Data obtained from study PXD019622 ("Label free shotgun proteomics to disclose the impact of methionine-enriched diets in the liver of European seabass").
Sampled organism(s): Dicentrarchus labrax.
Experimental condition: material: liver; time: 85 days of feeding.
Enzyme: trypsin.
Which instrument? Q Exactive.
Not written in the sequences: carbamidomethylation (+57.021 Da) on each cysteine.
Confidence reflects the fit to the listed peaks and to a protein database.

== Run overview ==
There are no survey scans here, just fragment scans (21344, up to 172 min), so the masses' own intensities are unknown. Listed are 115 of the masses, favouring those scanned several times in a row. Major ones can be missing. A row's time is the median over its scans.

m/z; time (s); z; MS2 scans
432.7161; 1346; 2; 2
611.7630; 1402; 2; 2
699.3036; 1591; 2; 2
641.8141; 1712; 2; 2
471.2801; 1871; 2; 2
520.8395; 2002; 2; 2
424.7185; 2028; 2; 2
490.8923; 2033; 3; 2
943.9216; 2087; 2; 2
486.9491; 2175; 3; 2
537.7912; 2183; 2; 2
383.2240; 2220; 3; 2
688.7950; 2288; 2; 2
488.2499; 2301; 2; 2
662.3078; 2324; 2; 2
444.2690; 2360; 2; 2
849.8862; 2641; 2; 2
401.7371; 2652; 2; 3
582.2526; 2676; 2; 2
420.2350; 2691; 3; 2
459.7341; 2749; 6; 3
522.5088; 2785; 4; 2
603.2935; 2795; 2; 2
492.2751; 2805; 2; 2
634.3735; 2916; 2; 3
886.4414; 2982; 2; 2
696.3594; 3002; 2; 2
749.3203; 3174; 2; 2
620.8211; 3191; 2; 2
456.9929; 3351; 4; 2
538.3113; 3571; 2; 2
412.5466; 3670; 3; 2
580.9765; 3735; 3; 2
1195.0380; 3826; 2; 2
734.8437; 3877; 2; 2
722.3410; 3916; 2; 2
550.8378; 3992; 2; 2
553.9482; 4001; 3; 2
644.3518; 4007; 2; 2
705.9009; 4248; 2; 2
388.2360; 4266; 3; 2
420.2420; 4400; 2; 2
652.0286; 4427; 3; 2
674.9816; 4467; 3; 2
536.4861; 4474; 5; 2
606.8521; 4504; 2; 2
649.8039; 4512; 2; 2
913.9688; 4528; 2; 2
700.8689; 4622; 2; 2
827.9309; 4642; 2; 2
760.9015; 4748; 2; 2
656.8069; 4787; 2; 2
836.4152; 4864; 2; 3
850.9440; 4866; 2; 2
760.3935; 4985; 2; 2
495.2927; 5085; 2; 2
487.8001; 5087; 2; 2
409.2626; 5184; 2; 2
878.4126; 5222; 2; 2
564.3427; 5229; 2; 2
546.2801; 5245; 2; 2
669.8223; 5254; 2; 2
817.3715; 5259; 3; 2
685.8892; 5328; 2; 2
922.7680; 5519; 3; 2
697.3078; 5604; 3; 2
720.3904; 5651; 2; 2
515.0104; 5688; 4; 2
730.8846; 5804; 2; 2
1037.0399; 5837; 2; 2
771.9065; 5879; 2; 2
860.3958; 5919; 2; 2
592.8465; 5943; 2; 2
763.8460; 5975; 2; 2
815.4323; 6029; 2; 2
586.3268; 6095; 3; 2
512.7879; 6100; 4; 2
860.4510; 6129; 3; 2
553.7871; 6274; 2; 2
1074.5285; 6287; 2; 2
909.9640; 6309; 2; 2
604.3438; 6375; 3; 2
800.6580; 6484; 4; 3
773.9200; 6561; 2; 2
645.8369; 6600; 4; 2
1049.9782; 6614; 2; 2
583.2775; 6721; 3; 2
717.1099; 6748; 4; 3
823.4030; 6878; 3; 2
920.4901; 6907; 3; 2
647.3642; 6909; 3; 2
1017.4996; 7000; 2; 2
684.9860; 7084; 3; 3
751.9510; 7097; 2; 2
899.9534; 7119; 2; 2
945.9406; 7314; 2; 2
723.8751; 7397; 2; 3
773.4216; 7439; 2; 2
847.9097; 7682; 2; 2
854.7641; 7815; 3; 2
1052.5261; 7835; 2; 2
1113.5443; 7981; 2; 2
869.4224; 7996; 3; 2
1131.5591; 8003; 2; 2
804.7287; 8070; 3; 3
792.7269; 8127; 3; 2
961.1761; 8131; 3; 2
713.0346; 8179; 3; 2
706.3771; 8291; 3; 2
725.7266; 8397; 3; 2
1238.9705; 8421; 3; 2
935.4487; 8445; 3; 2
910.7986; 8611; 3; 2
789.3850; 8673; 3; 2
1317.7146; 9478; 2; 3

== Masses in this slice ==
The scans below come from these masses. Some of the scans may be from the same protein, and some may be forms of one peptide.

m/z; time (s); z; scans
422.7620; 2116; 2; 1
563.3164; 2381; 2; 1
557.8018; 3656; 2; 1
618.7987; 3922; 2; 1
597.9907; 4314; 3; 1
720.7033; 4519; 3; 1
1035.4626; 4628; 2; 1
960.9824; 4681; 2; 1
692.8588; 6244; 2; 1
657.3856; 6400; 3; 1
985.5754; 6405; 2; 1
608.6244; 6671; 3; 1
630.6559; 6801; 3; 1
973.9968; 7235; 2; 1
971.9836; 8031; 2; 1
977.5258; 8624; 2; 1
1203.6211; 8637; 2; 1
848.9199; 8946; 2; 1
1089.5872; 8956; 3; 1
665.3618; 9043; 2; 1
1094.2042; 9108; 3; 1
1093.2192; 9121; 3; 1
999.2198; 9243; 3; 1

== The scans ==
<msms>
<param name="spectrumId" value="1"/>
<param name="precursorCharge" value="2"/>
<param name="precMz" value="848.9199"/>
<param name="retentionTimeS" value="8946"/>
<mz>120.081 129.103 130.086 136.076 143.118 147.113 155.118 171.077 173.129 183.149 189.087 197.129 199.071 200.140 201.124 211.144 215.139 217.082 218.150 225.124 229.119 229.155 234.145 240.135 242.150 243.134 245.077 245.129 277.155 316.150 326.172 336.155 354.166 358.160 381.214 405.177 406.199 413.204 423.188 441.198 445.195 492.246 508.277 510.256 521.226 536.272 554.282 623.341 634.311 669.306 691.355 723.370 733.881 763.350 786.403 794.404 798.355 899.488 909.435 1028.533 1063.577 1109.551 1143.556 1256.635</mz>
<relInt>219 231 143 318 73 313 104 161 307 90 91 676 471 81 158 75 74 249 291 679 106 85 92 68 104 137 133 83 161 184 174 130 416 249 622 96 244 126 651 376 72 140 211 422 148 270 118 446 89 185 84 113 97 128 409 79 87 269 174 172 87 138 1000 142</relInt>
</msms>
Peptide matches:
#1 [Gln->pyro-Glu]-QLESIDELYLEYAK (0.99)
Annotated peaks:
* 129.10 = y1-H2O
* 130.09 = y1-NH3
* 136.08 = immonium Y
* 147.11 = y1
* 197.13 = a2
* 199.07 = int ES-H2O
* 200.14 = y2-H2O
* 201.12 = y2-NH3
* 215.14 = int LE-CO
* 217.08 = int ES
* 218.15 = y2
* 225.12 = b2
* 229.12 = int ID
* 243.13 = int LE
* 245.08 = int DE
* 277.16 = int LY
* 316.15 = int SID
* 326.17 = a3
* 336.16 = b3-H2O
* 354.17 = b3
* 358.16 = int IDE
* 381.21 = y3
* 406.20 = int ELY
* 413.20 = a4
* 423.19 = b4-H2O
* 441.20 = b4
* 445.20 = int ESID
* 492.25 = y4-H2O
* 510.26 = y4
* 521.23 = int DELY
* 536.27 = b5-H2O
* 554.28 = b5
* 623.34 = y5
* 669.31 = b6
* 786.40 = y6
* 798.36 = b7
* 899.49 = y7
* 1028.53 = y8
* 1143.56 = y9
* 1256.64 = y10
Apparently also in the isolation window: TSSDLLLVMSNLYSLDAGSLTMSK/3 at m/z 849.43, with b2 189.09, y2 234.15, y7 723.37, y8 794.40, y9 909.44, y11 1109.55

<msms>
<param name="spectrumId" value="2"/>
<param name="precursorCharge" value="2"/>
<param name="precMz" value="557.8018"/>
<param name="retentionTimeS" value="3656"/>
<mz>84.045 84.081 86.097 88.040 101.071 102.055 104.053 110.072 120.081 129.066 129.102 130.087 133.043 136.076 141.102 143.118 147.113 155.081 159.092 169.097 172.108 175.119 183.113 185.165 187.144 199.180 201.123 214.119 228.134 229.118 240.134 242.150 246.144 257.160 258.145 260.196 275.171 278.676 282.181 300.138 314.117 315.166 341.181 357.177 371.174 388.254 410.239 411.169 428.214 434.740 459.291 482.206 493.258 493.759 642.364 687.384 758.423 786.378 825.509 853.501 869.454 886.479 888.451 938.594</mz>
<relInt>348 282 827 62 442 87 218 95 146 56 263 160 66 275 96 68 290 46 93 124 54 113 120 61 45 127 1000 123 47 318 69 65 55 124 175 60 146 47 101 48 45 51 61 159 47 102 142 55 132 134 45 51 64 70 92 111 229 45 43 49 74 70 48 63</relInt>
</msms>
Peptide matches:
#1 DLQAMPAIQK (0.99)
Annotated peaks:
* 84.05 = immonium Q-NH3
* 84.08 = immonium K-NH3
* 86.10 = immonium L/I
* 88.04 = a1
* 101.07 = immonium Q
* 104.05 = immonium M
* 129.10 = y1-H2O
* 130.09 = y1-NH3
* 141.10 = int PA-CO
* 147.11 = y1
* 169.10 = int PA
* 201.12 = a2
* 229.12 = b2
* 242.15 = int LQ
* 257.16 = y2-H2O
* 258.15 = y2-NH3
* 275.17 = y2
* 278.68 = y5++
* 282.18 = int PAI
* 300.14 = int AMP
* 357.18 = b3
* 371.17 = int AMPA
* 388.25 = y3
* 410.24 = int PAIQ
* 428.21 = b4
* 459.29 = y4
* 687.38 = y6
* 758.42 = y7
* 869.45 = y8-NH3
* 886.48 = y8

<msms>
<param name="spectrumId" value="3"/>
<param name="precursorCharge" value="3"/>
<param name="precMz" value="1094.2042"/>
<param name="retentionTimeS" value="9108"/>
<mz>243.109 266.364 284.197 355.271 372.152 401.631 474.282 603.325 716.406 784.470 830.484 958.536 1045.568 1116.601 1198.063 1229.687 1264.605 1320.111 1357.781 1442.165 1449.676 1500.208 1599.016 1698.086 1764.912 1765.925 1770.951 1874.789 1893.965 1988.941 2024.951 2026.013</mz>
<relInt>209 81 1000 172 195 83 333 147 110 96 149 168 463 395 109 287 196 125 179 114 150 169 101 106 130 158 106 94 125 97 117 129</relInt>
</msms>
Peptide matches:
#1 VLAVNQENEQMMEDYEKLASELLEWIR (0.90)
Annotated peaks:
* 243.11 = int NQ
* 284.20 = b3
* 372.15 = int NQE
* 474.28 = y3
* 603.33 = y4
* 716.41 = y5
* 958.54 = y7
* 1045.57 = y8
* 1116.60 = y9
* 1198.06 = y19-H2O++
* 1229.69 = y10
* 1320.11 = y21-NH3++
* 1357.78 = y11
* 1449.68 = y23++
* 1764.91 = y14
* 1765.93 = y14 M+1
* 1893.97 = y15

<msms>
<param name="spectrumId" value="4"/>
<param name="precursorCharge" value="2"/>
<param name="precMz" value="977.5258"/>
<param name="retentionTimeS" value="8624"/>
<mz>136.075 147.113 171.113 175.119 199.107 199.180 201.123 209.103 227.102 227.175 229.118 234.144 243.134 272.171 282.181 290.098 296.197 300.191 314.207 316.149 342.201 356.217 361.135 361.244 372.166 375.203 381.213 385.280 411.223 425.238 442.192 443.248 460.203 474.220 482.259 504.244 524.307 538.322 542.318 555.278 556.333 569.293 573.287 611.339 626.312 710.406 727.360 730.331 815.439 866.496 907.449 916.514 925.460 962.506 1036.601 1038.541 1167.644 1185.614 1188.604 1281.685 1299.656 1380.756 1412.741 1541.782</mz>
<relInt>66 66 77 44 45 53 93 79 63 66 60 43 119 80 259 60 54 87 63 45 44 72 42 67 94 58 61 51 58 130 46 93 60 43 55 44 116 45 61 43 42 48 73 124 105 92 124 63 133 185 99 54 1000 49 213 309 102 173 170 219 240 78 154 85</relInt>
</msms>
Peptide matches:
#1 VSLLELNFLPTTGSTFSK (0.99)
Annotated peaks:
* 147.11 = y1
* 171.11 = int PT-CO
* 199.11 = int PT
* 199.18 = int LL-CO
* 201.12 = int SL
* 227.18 = int LL
* 234.14 = y2
* 243.13 = int LE
* 282.18 = b3-H2O
* 296.20 = int SLL-H2O
* 300.19 = b3
* 314.21 = int SLL
* 356.22 = int LLE
* 375.20 = int LNF
* 381.21 = y3
* 443.25 = int SLLE
* 482.26 = y4
* 504.24 = int ELNF
* 524.31 = b5-H2O
* 542.32 = b5
* 569.29 = y5
* 626.31 = y6
* 727.36 = y7
* 907.45 = y9-H2O
* 916.51 = b8
* 925.46 = y9
* 1038.54 = y10
* 1185.61 = y11
* 1299.66 = y12
* 1412.74 = y13
* 1541.78 = y14

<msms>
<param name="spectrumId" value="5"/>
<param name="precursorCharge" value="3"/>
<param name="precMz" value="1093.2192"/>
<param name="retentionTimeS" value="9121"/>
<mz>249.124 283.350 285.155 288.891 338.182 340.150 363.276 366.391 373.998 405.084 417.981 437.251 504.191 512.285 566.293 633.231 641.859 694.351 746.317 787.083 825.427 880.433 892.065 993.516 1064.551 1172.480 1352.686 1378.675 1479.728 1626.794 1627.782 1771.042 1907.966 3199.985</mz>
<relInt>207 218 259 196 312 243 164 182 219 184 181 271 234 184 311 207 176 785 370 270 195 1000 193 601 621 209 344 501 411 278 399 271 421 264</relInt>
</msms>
Peptide matches:
#1 EIDWMALNGINLPLAFTGQEALWQEVYR (0.90)
Annotated peaks:
* 249.12 = int FT
* 285.16 = int LNG
* 338.18 = y2
* 340.15 = b3-H2O
* 437.25 = y3
* 504.19 = int DWMA
* 566.29 = y4
* 694.35 = y5
* 746.32 = b6
* 880.43 = y6
* 993.52 = y7
* 1064.55 = y8
* 1378.68 = y11
* 1479.73 = y12
* 1626.79 = y13
* 1907.97 = y16

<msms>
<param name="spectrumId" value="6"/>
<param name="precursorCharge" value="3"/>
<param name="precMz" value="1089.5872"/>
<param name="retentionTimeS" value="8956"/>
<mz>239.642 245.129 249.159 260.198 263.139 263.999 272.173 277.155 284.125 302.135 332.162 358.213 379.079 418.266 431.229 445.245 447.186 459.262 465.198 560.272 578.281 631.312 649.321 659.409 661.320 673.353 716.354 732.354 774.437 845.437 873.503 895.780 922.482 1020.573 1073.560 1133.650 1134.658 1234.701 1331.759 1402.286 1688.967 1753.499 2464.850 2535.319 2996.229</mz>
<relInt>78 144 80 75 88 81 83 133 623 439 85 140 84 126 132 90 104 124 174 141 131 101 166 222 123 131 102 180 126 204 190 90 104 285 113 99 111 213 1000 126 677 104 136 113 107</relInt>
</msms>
Peptide matches:
#1 DSVYLATIESLNSGKPFLPTLFVDLQGTIK (0.90)
Annotated peaks:
* 245.13 = int PF
* 249.16 = int YL-CO
* 260.20 = y2
* 263.14 = int VY
* 277.16 = int YL
* 284.13 = b3-H2O
* 302.14 = b3
* 358.21 = int PFL
* 418.27 = y4
* 447.19 = b4-H2O
* 459.26 = int FLPT
* 465.20 = b4
* 560.27 = b5-H2O
* 578.28 = b5
* 631.31 = b6-H2O
* 649.32 = b6
* 659.41 = y6
* 673.35 = int PTLFVD
* 732.35 = b7-H2O
* 774.44 = y7
* 845.44 = b8-H2O
* 873.50 = y8
* 1020.57 = y9
* 1133.65 = y10
* 1134.66 = y10 M+1
* 1234.70 = y11
* 1331.76 = y12
* 1688.97 = y15

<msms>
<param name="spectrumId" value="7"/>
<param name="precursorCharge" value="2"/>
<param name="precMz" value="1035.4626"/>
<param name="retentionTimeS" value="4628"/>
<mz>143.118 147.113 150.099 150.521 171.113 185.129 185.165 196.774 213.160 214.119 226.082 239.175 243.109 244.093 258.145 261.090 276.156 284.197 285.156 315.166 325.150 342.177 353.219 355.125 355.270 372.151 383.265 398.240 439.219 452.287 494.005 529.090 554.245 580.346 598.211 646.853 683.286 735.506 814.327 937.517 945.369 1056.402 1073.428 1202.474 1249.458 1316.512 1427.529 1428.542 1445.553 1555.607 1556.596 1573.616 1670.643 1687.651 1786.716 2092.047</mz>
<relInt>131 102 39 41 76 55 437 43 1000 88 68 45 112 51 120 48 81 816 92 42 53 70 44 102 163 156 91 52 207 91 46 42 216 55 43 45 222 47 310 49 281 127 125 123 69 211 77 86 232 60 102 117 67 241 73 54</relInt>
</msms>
Compared with scan 3, this peptide measures about 1210.68 Da lighter. The peaks in common include scan 3's b3. Moved by the same mass: that scan's y14 to 554.25 (y4 here), y15 to 683.29 (y5 here).
Peptide matches:
#1 VLAVNQENEQMMEDYEK (0.99)
Annotated peaks:
* 143.12 = int AV-CO
* 147.11 = y1
* 171.11 = int AV
* 185.13 = int LA
* 185.17 = a2
* 213.16 = b2
* 214.12 = int VN
* 226.08 = int EN-H2O
* 243.11 = int NQ
* 244.09 = int EN
* 258.15 = y2-H2O
* 261.09 = int ME
* 276.16 = y2
* 284.20 = b3
* 285.16 = int AVN
* 342.18 = int VNQ
* 355.27 = a4
* 372.15 = int NQE
* 383.27 = b4
* 398.24 = int LAVN
* 439.22 = y3
* 554.25 = y4
* 683.29 = y5
* 814.33 = y6
* 945.37 = y7
* 1056.40 = y8-NH3
* 1073.43 = y8
* 1202.47 = y9
* 1316.51 = y10
* 1445.55 = y11
* 1555.61 = y12-H2O
* 1556.60 = y12-NH3
* 1573.62 = y12
* 1670.64 = y13-NH3
* 1687.65 = y13
* 1786.72 = y14

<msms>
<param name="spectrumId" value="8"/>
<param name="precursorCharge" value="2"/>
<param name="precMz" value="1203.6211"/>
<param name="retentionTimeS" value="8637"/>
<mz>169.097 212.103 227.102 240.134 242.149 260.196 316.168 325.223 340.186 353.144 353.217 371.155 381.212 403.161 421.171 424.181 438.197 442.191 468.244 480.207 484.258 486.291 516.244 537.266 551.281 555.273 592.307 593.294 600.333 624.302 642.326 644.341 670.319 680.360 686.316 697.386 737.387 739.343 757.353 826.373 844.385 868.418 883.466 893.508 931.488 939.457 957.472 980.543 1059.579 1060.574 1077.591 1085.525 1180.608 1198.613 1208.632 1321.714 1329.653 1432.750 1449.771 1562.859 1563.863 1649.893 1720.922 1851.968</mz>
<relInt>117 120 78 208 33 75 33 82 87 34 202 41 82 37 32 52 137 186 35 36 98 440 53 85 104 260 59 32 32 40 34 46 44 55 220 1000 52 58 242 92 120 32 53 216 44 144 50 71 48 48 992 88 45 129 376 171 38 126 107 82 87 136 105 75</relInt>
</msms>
Peptide matches:
#1 SDPAALMASLQLMPSPVPNPEIK (0.99)
Annotated peaks:
* 169.10 = int PA
* 212.10 = int PN
* 227.10 = int PE
* 240.13 = int PAA
* 242.15 = int LQ
* 260.20 = y2
* 316.17 = int ALM
* 340.19 = int PEI
* 353.14 = b4-H2O
* 353.22 = int PAAL
* 371.16 = b4
* 381.21 = int PSPV
* 424.18 = b5-H2O
* 438.20 = int PNPE
* 442.19 = b5
* 484.26 = int PAALM
* 486.29 = y4
* 537.27 = b6-H2O
* 551.28 = int PNPEI
* 555.27 = b6
* 592.31 = int PSPVPN
* 600.33 = y5
* 680.36 = y6-NH3
* 686.32 = b7
* 697.39 = y6
* 739.34 = b8-H2O
* 757.35 = b8
* 826.37 = b9-H2O
* 844.39 = b9
* 893.51 = y8
* 939.46 = b10-H2O
* 957.47 = b10
* 980.54 = y9
* 1059.58 = y10-H2O
* 1060.57 = y10-NH3
* 1077.59 = y10
* 1085.53 = b11
* 1180.61 = b12-H2O
* 1198.61 = b12
* 1208.63 = y11
* 1321.71 = y12
* 1329.65 = b13
* 1432.75 = y13-NH3
* 1449.77 = y13
* 1562.86 = y14
* 1563.86 = y14 M+1
* 1649.89 = y15
* 1720.92 = y16
* 1851.97 = y17

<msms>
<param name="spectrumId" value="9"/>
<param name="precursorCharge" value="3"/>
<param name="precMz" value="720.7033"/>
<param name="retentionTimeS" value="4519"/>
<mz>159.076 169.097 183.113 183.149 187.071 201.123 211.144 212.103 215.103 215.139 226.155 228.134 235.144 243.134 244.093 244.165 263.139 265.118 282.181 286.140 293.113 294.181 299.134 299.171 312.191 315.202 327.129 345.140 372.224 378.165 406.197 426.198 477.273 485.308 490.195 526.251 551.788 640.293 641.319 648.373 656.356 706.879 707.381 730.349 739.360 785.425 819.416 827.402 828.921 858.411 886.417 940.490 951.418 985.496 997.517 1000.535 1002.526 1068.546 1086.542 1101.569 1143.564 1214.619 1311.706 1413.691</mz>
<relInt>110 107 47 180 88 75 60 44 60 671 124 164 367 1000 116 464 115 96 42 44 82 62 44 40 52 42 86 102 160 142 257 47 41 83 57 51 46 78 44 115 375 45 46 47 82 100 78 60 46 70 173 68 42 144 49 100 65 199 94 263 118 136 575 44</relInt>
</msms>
Peptide matches:
#1 IEYVDAGTPITNTHYIGAPK (0.99)
Annotated peaks:
* 159.08 = int GT
* 169.10 = int AP
* 183.15 = int PI-CO
* 187.07 = int DA
* 211.14 = int PI
* 215.10 = int VD
* 215.14 = a2
* 226.16 = y2-H2O
* 235.14 = int YV-CO
* 243.13 = b2
* 244.09 = int DAG
* 244.17 = y2
* 263.14 = int YV
* 265.12 = int EY-CO
* 286.14 = int VDA
* 293.11 = int EY
* 294.18 = int TPI-H2O
* 312.19 = int TPI
* 315.20 = y3
* 345.14 = int DAGT
* 372.22 = y4
* 378.17 = int YVD
* 406.20 = b3
* 485.31 = y5
* 648.37 = y6
* 656.36 = y12++
* 706.88 = y13++
* 707.38 = y13++ M+1
* 785.43 = y7
* 819.42 = y16-H2O++
* 1101.57 = y10
* 1311.71 = y12

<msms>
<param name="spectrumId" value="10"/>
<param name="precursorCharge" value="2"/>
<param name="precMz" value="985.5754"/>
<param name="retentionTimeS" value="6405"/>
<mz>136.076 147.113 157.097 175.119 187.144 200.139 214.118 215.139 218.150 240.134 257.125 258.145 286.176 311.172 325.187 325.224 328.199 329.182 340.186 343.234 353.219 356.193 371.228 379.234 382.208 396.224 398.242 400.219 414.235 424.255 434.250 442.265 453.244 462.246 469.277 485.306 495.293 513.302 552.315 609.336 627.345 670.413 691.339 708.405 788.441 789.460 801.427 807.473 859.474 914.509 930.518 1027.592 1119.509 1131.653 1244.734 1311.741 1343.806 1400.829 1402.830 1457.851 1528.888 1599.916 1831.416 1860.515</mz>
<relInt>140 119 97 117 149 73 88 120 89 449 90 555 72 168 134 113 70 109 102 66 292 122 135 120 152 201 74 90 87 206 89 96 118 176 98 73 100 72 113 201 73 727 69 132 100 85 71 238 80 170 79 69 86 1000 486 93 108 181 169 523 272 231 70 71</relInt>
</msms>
Peptide matches:
#1 GVTIAAGGVLPNIHPELLAK (0.99)
Annotated peaks:
* 147.11 = y1
* 157.10 = b2
* 187.14 = int TI-CO
* 200.14 = y2-H2O
* 214.12 = int GGV
* 215.14 = int TI
* 218.15 = y2
* 240.13 = b3-H2O
* 257.13 = int AAGG
* 258.15 = b3
* 286.18 = int TIA
* 325.19 = int LPN
* 340.19 = int PEL
* 343.23 = a4
* 353.22 = b4-H2O
* 371.23 = b4
* 424.26 = b5-H2O
* 442.27 = b5
* 462.25 = int PNIH
* 485.31 = a6
* 495.29 = b6-H2O
* 513.30 = b6
* 552.32 = b7-H2O
* 609.34 = b8-H2O
* 627.35 = b8
* 670.41 = y6
* 708.41 = b9-H2O
* 789.46 = y7-H2O
* 807.47 = y7
* 1131.65 = y10
* 1244.73 = y11
* 1343.81 = y12
* 1400.83 = y13
* 1457.85 = y14
* 1528.89 = y15
* 1599.92 = y16

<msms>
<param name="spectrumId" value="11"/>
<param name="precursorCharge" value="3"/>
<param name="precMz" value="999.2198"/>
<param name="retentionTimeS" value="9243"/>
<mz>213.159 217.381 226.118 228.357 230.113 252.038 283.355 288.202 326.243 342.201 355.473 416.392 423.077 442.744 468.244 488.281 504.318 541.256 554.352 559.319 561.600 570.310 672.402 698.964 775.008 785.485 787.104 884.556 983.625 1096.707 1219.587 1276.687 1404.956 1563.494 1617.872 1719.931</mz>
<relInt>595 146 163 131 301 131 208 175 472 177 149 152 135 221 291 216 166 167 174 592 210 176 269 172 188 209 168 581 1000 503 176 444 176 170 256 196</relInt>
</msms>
Peptide matches:
#1 VILLDEPTTGLDSMTANQIVVLLAELAR (0.90)
Annotated peaks:
* 213.16 = b2
* 326.24 = b3
* 342.20 = int LLD
* 488.28 = y4
* 554.35 = b5
* 559.32 = y5
* 672.40 = y6
* 785.49 = y7
* 884.56 = y8
* 983.63 = y9
* 1096.71 = y10

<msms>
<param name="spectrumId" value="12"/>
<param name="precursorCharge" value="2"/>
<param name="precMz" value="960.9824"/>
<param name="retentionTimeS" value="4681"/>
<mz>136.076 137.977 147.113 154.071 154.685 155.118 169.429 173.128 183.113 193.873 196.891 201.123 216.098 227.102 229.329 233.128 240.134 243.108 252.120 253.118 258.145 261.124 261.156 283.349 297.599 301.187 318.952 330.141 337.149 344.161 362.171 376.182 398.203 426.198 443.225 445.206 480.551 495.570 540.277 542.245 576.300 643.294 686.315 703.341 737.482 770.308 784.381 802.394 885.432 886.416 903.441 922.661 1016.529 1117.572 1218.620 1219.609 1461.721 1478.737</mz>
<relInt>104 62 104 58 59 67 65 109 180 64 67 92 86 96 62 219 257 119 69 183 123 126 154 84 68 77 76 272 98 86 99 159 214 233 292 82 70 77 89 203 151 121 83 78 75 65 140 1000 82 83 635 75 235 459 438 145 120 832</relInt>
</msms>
Peptide matches:
#1 LSGANPYTTITPESIDNK (0.99)
Annotated peaks:
* 136.08 = immonium Y
* 147.11 = y1
* 173.13 = a2
* 183.11 = b2-H2O
* 201.12 = b2
* 216.10 = int SGA
* 227.10 = int PE
* 233.13 = int PY-CO
* 240.13 = b3-H2O
* 243.11 = int GAN
* 258.15 = b3
* 261.12 = int PY
* 261.16 = y2
* 330.14 = int SGAN
* 344.16 = int PYT-H2O
* 362.17 = int PYT
* 376.18 = y3
* 426.20 = b5-NH3
* 443.23 = b5
* 540.28 = b6
* 542.25 = int PESID
* 576.30 = y5
* 686.32 = b7-NH3
* 703.34 = b7
* 784.38 = y7-H2O
* 802.39 = y7
* 885.43 = y8-H2O
* 886.42 = y8-NH3
* 903.44 = y8
* 1016.53 = y9
* 1117.57 = y10
* 1218.62 = y11
* 1461.72 = y13-NH3
* 1478.74 = y13

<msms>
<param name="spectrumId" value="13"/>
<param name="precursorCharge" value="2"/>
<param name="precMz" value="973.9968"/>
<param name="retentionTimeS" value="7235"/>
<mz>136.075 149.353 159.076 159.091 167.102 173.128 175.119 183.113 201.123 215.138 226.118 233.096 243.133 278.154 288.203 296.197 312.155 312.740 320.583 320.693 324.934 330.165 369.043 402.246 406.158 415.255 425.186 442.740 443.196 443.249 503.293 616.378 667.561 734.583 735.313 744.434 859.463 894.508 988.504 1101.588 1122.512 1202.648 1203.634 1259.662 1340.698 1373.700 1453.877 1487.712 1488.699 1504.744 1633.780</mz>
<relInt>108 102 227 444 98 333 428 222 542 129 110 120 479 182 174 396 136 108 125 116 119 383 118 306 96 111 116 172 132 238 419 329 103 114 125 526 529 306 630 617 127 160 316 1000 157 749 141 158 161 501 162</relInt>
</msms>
Peptide matches:
#1 ISIEMNGTLEDQLTNLR (0.99)
Annotated peaks:
* 159.08 = int GT
* 173.13 = a2
* 175.12 = y1
* 183.11 = b2-H2O
* 201.12 = b2
* 215.14 = int TL
* 243.13 = int IE
* 288.20 = y2
* 296.20 = b3-H2O
* 312.16 = int SIE-H2O
* 330.17 = int SIE
* 402.25 = y3
* 415.26 = a4
* 443.25 = b4
* 503.29 = y4
* 616.38 = y5
* 744.43 = y6
* 859.46 = y7
* 988.50 = y8
* 1101.59 = y9
* 1259.66 = y11
* 1373.70 = y12
* 1487.71 = y13-NH3
* 1504.74 = y13
* 1633.78 = y14

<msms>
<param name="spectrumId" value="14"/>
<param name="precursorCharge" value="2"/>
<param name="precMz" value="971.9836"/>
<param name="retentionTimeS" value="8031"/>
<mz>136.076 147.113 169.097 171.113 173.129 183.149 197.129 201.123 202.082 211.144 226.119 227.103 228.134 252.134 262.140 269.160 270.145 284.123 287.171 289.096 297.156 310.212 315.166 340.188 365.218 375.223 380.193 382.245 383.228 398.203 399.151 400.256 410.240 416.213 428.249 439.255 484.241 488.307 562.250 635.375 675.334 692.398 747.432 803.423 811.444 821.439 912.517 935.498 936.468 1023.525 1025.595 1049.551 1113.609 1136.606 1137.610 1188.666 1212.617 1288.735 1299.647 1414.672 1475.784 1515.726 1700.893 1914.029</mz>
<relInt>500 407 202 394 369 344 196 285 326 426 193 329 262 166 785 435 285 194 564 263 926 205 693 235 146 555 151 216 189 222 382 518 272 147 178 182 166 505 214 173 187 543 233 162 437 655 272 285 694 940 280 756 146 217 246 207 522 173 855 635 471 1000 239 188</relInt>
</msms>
Peptide matches:
#1 LGGSLTDSYLDEGFLLDK (0.99)
Annotated peaks:
* 136.08 = immonium Y
* 147.11 = y1
* 171.11 = b2
* 173.13 = int SL-CO
* 201.12 = int SL
* 202.08 = int GGS
* 228.13 = b3
* 262.14 = y2
* 287.17 = a4
* 297.16 = b4-H2O
* 315.17 = b4
* 375.22 = y3
* 400.26 = a5
* 410.24 = b5-H2O
* 428.25 = b5
* 488.31 = y4
* 635.38 = y5
* 692.40 = y6
* 803.42 = y7-H2O
* 821.44 = y7
* 936.47 = y8
* 1049.55 = y9
* 1212.62 = y10
* 1299.65 = y11
* 1414.67 = y12
* 1515.73 = y13

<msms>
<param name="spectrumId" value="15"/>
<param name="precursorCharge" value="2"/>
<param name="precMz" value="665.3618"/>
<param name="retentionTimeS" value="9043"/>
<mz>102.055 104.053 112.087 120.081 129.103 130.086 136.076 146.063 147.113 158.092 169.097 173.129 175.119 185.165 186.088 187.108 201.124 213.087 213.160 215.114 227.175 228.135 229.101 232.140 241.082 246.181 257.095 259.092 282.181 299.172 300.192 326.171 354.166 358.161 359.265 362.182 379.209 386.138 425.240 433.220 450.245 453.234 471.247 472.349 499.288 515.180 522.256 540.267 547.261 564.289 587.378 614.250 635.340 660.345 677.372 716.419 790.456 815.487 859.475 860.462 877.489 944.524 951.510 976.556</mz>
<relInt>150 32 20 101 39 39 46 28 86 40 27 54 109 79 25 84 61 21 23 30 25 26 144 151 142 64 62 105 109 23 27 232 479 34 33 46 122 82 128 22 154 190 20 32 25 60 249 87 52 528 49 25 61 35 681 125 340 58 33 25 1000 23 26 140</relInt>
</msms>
Peptide matches:
#1 [Gln->pyro-Glu]-QEIVSLLNAFGR (0.99)
Annotated peaks:
* 102.06 = immonium E
* 112.09 = immonium R-NH3
* 120.08 = immonium F
* 158.09 = y1-NH3
* 169.10 = int VS-H2O
* 173.13 = int SL-CO
* 175.12 = y1
* 185.17 = int IV-CO
* 186.09 = int NA
* 187.11 = int VS
* 201.12 = int SL
* 213.09 = a2
* 213.16 = int IV
* 215.11 = y2-NH3
* 227.18 = int LL
* 228.14 = int LN
* 232.14 = y2
* 241.08 = b2
* 282.18 = int IVS-H2O
* 299.17 = int LNA
* 300.19 = int IVS
* 326.17 = a3
* 354.17 = b3
* 362.18 = y3-NH3
* 379.21 = y3
* 425.24 = a4
* 433.22 = y4-NH3
* 450.25 = y4
* 453.23 = b4
* 522.26 = b5-H2O
* 540.27 = b5
* 547.26 = y5-NH3
* 564.29 = y5
* 635.34 = b6-H2O
* 660.35 = y6-NH3
* 677.37 = y6
* 790.46 = y7
* 859.48 = y8-H2O
* 860.46 = y8-NH3
* 877.49 = y8
* 951.51 = b9
* 976.56 = y9

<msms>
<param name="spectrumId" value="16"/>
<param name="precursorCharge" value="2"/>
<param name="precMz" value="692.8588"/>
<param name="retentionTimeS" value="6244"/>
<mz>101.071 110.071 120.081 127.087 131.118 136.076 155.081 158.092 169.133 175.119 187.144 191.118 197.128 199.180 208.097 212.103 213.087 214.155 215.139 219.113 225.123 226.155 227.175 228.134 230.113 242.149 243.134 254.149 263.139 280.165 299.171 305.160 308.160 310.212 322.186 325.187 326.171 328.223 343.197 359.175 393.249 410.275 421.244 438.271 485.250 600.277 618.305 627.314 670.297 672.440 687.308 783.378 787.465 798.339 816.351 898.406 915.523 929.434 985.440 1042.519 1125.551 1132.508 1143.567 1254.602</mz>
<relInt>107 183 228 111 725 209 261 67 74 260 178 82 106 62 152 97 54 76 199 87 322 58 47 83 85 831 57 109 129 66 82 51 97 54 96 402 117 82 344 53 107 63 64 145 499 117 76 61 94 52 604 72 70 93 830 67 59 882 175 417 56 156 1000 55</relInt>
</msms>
Peptide matches:
#1 LQTLLESDYFR (0.99)
Annotated peaks:
* 101.07 = immonium Q
* 120.08 = immonium F
* 136.08 = immonium Y
* 158.09 = y1-NH3
* 175.12 = y1
* 187.14 = int TL-CO
* 197.13 = int TL-H2O
* 199.18 = int LL-CO
* 212.10 = int QT-H2O
* 214.16 = a2
* 215.14 = int TL
* 225.12 = b2-NH3
* 227.18 = int LL
* 230.11 = int QT
* 242.15 = b2
* 243.13 = int LE
* 305.16 = y2-NH3
* 310.21 = int TLL-H2O
* 322.19 = y2
* 325.19 = b3-H2O
* 326.17 = b3-NH3
* 328.22 = int TLL
* 343.20 = b3
* 438.27 = b4-H2O
* 485.25 = y3
* 600.28 = y4
* 627.31 = y10-H2O++
* 687.31 = y5
* 798.34 = y6-H2O
* 816.35 = y6
* 929.43 = y7
* 1042.52 = y8
* 1125.55 = y9-H2O
* 1143.57 = y9
* 1254.60 = y10-NH3

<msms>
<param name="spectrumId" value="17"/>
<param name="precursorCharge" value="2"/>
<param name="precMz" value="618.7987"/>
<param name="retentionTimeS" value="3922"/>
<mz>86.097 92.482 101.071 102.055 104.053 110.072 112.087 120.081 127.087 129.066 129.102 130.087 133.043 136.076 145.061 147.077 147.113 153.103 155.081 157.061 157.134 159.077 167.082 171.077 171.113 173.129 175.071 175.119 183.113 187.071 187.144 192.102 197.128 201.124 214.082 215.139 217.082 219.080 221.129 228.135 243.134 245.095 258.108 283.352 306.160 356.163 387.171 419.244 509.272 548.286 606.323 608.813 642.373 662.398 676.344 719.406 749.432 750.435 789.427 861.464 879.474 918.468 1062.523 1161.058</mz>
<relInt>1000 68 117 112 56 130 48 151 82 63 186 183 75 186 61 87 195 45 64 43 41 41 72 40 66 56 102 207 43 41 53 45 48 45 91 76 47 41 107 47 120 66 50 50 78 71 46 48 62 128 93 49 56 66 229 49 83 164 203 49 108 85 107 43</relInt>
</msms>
Peptide matches:
#1 SSGSELQEIMR (0.99)
Annotated peaks:
* 86.10 = immonium L/I
* 101.07 = immonium Q
* 102.06 = immonium E
* 104.05 = immonium M
* 112.09 = immonium R-NH3
* 147.08 = a2
* 157.06 = b2-H2O
* 175.07 = b2
* 175.12 = y1
* 214.08 = b3-H2O
* 306.16 = y2
* 419.24 = y3
* 548.29 = y4
* 676.34 = y5
* 789.43 = y6
* 918.47 = y7
* 1062.52 = y9

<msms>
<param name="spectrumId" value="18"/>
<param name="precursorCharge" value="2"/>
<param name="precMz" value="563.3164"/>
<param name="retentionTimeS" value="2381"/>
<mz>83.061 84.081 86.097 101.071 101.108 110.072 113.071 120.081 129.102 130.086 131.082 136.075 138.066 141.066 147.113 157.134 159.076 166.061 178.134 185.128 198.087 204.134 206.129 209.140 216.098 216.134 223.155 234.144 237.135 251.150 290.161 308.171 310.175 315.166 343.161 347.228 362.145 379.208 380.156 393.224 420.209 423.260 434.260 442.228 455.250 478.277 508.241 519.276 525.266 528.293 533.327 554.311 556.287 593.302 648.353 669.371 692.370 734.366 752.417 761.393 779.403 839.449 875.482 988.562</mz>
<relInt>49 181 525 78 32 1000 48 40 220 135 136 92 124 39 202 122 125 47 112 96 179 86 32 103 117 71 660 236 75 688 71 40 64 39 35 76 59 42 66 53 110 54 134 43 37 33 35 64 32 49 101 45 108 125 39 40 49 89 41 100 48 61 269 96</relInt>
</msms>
Peptide matches:
#1 HLGAVDVSLSK (0.99)
Annotated peaks:
* 84.08 = immonium K-NH3
* 86.10 = immonium L/I
* 101.11 = immonium K
* 110.07 = immonium H
* 129.10 = y1-H2O
* 130.09 = y1-NH3
* 147.11 = y1
* 216.13 = y2-H2O
* 223.16 = a2
* 234.14 = y2
* 251.15 = b2
* 290.16 = b3-H2O
* 308.17 = b3
* 343.16 = int GAVD
* 347.23 = y3
* 379.21 = b4
* 434.26 = y4
* 478.28 = b5
* 533.33 = y5
* 554.31 = p-H2O++
* 593.30 = b6
* 648.35 = y6
* 692.37 = b7
* 761.39 = b8-H2O
* 779.40 = b8
* 875.48 = y9
* 988.56 = y10

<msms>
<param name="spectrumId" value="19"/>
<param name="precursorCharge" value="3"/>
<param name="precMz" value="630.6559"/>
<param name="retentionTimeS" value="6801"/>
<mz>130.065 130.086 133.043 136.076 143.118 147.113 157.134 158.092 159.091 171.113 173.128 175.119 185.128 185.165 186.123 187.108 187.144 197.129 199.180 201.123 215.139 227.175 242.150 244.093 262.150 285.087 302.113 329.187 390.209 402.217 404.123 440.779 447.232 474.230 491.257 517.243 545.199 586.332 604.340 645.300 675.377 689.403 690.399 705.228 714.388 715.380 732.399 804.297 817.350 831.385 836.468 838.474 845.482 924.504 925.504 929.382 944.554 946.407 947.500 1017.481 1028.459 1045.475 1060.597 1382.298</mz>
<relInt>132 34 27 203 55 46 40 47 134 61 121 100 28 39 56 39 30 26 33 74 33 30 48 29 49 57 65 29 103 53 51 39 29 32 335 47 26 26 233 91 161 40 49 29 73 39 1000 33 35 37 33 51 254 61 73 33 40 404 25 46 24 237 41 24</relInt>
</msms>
Peptide matches:
#1 KICDQWDVLGALTQSR (0.99)
Annotated peaks:
* 133.04 = immonium C(cam)
* 143.12 = int LG-CO
* 157.13 = int AL-CO
* 158.09 = y1-NH3
* 159.09 = immonium W
* 171.11 = int LG
* 175.12 = y1
* 185.13 = int AL
* 187.14 = int LT-CO
* 197.13 = int LT-H2O
* 215.14 = int LT
* 242.15 = int LGA
* 244.09 = int DQ
* 262.15 = y2
* 302.11 = int WD
* 329.19 = y6-H2O++
* 390.21 = y3
* 402.22 = b3
* 404.12 = int CDQ
* 474.23 = y4-NH3
* 491.26 = y4
* 517.24 = b4
* 545.20 = int DQWD
* 586.33 = y5-H2O
* 604.34 = y5
* 645.30 = b5
* 675.38 = y6
* 714.39 = y7-H2O
* 732.40 = y7
* 831.39 = b6
* 845.48 = y8
* 929.38 = b7-NH3
* 944.55 = y9
* 946.41 = b7
* 1017.48 = a8
* 1045.48 = b8

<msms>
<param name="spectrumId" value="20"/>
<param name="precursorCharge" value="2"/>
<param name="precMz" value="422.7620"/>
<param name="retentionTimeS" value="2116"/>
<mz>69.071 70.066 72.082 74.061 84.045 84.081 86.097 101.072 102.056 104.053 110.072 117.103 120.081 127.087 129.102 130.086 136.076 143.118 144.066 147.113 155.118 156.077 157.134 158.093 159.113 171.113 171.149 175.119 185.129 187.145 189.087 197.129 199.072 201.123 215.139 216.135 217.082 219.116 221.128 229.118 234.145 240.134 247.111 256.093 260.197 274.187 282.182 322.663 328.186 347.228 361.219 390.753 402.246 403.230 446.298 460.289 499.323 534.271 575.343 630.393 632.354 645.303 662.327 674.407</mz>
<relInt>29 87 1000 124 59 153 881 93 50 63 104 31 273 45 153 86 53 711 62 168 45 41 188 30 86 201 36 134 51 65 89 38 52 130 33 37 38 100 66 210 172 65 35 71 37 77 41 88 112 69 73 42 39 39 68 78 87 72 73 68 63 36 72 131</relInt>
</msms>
Peptide matches:
#1 AVVEVISK (0.99)
Annotated peaks:
* 72.08 = immonium V
* 84.05 = immonium E-H2O
* 84.08 = immonium K-NH3
* 86.10 = immonium L/I
* 102.06 = immonium E
* 129.10 = y1-H2O
* 130.09 = y1-NH3
* 143.12 = a2
* 147.11 = y1
* 171.11 = b2
* 201.12 = int IS
* 215.14 = y4-NH3++
* 216.14 = y2-H2O
* 229.12 = int VE
* 234.15 = y2
* 328.19 = int VVE
* 347.23 = y3
* 446.30 = y4
* 575.34 = y5
* 674.41 = y6

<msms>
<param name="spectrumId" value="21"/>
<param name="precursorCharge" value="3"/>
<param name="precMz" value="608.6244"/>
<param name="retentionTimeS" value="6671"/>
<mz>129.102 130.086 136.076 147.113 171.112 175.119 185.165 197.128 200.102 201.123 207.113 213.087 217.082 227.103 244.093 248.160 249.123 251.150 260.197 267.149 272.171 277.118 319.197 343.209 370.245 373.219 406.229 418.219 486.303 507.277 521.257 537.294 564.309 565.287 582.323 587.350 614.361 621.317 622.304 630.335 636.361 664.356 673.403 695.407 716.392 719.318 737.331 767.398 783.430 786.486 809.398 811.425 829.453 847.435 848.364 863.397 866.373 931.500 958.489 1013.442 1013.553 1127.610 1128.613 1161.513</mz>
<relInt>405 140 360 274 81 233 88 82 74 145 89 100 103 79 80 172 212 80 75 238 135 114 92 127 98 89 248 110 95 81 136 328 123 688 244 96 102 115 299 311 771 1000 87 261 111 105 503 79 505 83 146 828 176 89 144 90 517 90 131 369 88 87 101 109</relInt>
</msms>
Peptide matches:
#1 RGFGFVFFEDTDSATK (0.99)
Annotated peaks:
* 129.10 = y1-H2O
* 130.09 = y1-NH3
* 147.11 = y1
* 217.08 = int DT
* 248.16 = y2
* 249.12 = int FE-CO
* 277.12 = int FE
* 319.20 = y3
* 406.23 = y4
* 418.22 = b4
* 521.26 = y5
* 537.29 = a5
* 565.29 = b5
* 622.30 = y6
* 636.36 = a6
* 664.36 = b6
* 719.32 = y7-H2O
* 737.33 = y7
* 783.43 = a7
* 811.43 = b7
* 848.36 = y8-H2O
* 866.37 = y8
* 958.49 = b8
* 1013.44 = y9

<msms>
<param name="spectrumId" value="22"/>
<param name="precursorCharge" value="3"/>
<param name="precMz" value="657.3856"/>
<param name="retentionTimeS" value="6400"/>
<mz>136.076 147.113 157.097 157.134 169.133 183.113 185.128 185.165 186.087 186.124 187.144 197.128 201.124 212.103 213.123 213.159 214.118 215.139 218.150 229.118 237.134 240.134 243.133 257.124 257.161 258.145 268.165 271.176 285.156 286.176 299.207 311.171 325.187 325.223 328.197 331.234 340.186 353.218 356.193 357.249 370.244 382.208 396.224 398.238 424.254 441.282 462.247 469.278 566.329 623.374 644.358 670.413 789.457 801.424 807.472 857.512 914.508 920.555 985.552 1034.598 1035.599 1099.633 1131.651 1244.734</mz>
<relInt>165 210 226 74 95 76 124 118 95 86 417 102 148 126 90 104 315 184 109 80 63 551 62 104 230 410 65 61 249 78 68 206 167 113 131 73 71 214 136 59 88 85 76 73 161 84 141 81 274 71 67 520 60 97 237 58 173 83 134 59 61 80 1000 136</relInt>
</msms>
The same neutral mass as scan 10, in a different charge state and at about the same time. The peaks in common include scan 10's b2, b3, y1, y2, y6, y7, y10 and y11.
Peptide matches:
#1 GVTIAAGGVLPNIHPELLAK (0.99)
Annotated peaks:
* 147.11 = y1
* 157.10 = b2
* 157.13 = int IA-CO
* 185.13 = int IA
* 185.17 = int VL-CO
* 186.09 = int AGG
* 187.14 = int TI-CO
* 197.13 = int TI-H2O
* 201.12 = y2-NH3
* 212.10 = int PN
* 213.16 = int VL
* 214.12 = int GGV
* 215.14 = int TI
* 218.15 = y2
* 240.13 = b3-H2O
* 243.13 = int EL
* 257.12 = int AAGG
* 258.15 = b3
* 268.17 = int TIA-H2O
* 285.16 = int AGGV
* 286.18 = int TIA
* 325.19 = int LPN
* 331.23 = y3
* 340.19 = int PEL
* 353.22 = b4-H2O
* 424.25 = b5-H2O
* 462.25 = int PNIH
* 566.33 = y10++
* 670.41 = y6
* 789.46 = y7-H2O
* 807.47 = y7
* 920.56 = y8
* 1034.60 = y9
* 1035.60 = y9 M+1
* 1131.65 = y10
* 1244.73 = y11

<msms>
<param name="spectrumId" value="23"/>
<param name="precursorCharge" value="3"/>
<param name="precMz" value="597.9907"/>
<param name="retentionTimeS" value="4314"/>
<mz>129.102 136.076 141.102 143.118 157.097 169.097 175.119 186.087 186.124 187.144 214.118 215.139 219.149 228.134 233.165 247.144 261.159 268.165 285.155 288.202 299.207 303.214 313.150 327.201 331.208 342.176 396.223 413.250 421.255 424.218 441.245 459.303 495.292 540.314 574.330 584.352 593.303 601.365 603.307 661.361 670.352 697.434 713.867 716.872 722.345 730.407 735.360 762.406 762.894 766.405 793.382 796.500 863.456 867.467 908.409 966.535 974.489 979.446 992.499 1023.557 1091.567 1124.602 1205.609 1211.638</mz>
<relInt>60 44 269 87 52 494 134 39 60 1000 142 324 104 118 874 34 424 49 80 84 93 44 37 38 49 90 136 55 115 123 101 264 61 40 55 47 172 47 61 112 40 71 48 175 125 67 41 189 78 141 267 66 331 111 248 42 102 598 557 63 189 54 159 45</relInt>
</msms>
Peptide matches:
#1 LFVGGLNVETTSDGVRK (0.99)
Annotated peaks:
* 129.10 = y1-H2O
* 214.12 = int VGG
* 228.13 = int GGL
* 233.17 = a2
* 261.16 = b2
* 285.16 = int GLN
* 303.21 = y2
* 327.20 = int LNV
* 342.18 = int GGLN
* 459.30 = y4
* 574.33 = y5
* 603.31 = y11++
* 661.36 = y6
* 716.87 = y14++
* 762.41 = y7
* 766.41 = y15++
* 863.46 = y8
* 974.49 = y9-H2O
* 992.50 = y9
* 1091.57 = y10
* 1205.61 = y11

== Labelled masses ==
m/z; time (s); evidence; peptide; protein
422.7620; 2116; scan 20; AVVEVISK; sh3gl1b
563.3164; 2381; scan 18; HLGAVDVSLSK; ero1a
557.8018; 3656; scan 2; DLQAMPAIQK; retsat.2
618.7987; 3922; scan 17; SSGSELQEIMR; eps8a
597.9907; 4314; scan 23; LFVGGLNVETTSDGVRK; RRM domain-containing protein (A0A8C4DCL0)
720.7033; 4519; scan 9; IEYVDAGTPITNTHYIGAPK; retsat.2
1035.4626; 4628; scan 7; VLAVNQENEQMMEDYEK; actn4
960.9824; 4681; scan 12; LSGANPYTTITPESIDNK; actn4
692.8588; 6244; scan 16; LQTLLESDYFR; ero1a
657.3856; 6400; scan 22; GVTIAAGGVLPNIHPELLAK; MacroH2A.1 histone (A0A8C4ESS2)
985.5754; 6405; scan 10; GVTIAAGGVLPNIHPELLAK; MacroH2A.1 histone (A0A8C4ESS2)
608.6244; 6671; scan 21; RGFGFVFFEDTDSATK; RRM domain-containing protein (A0A8C4DCL0)
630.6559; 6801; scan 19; KICDQWDVLGALTQSR; actn4
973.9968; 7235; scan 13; ISIEMNGTLEDQLTNLR; actn4
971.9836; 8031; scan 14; LGGSLTDSYLDEGFLLDK; cct2
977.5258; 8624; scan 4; VSLLELNFLPTTGSTFSK; psmd8
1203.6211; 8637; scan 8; SDPAALMASLQLMPSPVPNPEIK; Aldehyde dehydrogenase 1 family, member A2 (A0A8C4GT73)
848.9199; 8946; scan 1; [Gln->pyro-Glu]-QLESIDELYLEYAK; actn4
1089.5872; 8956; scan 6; DSVYLATIESLNSGKPFLPTLFVDLQGTIK; Aldehyde dehydrogenase 1 family, member A2 (A0A8C4GT73)
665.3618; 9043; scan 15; [Gln->pyro-Glu]-QEIVSLLNAFGR; ero1a
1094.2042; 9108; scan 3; VLAVNQENEQMMEDYEKLASELLEWIR; actn4
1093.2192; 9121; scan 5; EIDWMALNGINLPLAFTGQEALWQEVYR; naglu
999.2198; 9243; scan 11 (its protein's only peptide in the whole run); VILLDEPTTGLDSMTANQIVVLLAELAR; abcg5 (rests on one peptide)

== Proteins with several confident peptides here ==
- Scans 1, 3, 7, 12, 13 and 19: 6 peptides of Actinin alpha 4 (actn4, A0A8C4H868). These scans cover residues 276-302, 489-504, 514-527, 597-614 and 667-683 of its 903 residues.
- Scans 2 and 9: 2 peptides of All-trans-retinol 13,14-reductase (retsat.2, A0A8C4HDT6). These scans cover residues 327-336 and 473-492 of its 574 residues.
- Scans 6 and 8: 2 peptides of Aldehyde dehydrogenase 1 family, member A2 (A0A8C4GT73). These scans cover residues 42-64 and 144-173 of its 546 residues.
- Scans 15, 16 and 18: 3 peptides of ERO1-like protein alpha (ero1a, A0A8C4HE41). These scans cover residues 51-61, 123-133 and 427-438 of its 457 residues.
- Scans 21 and 23: 2 peptides of RRM domain-containing protein (A0A8C4DCL0). These scans cover residues 10-26 and 140-155 of its 312 residues.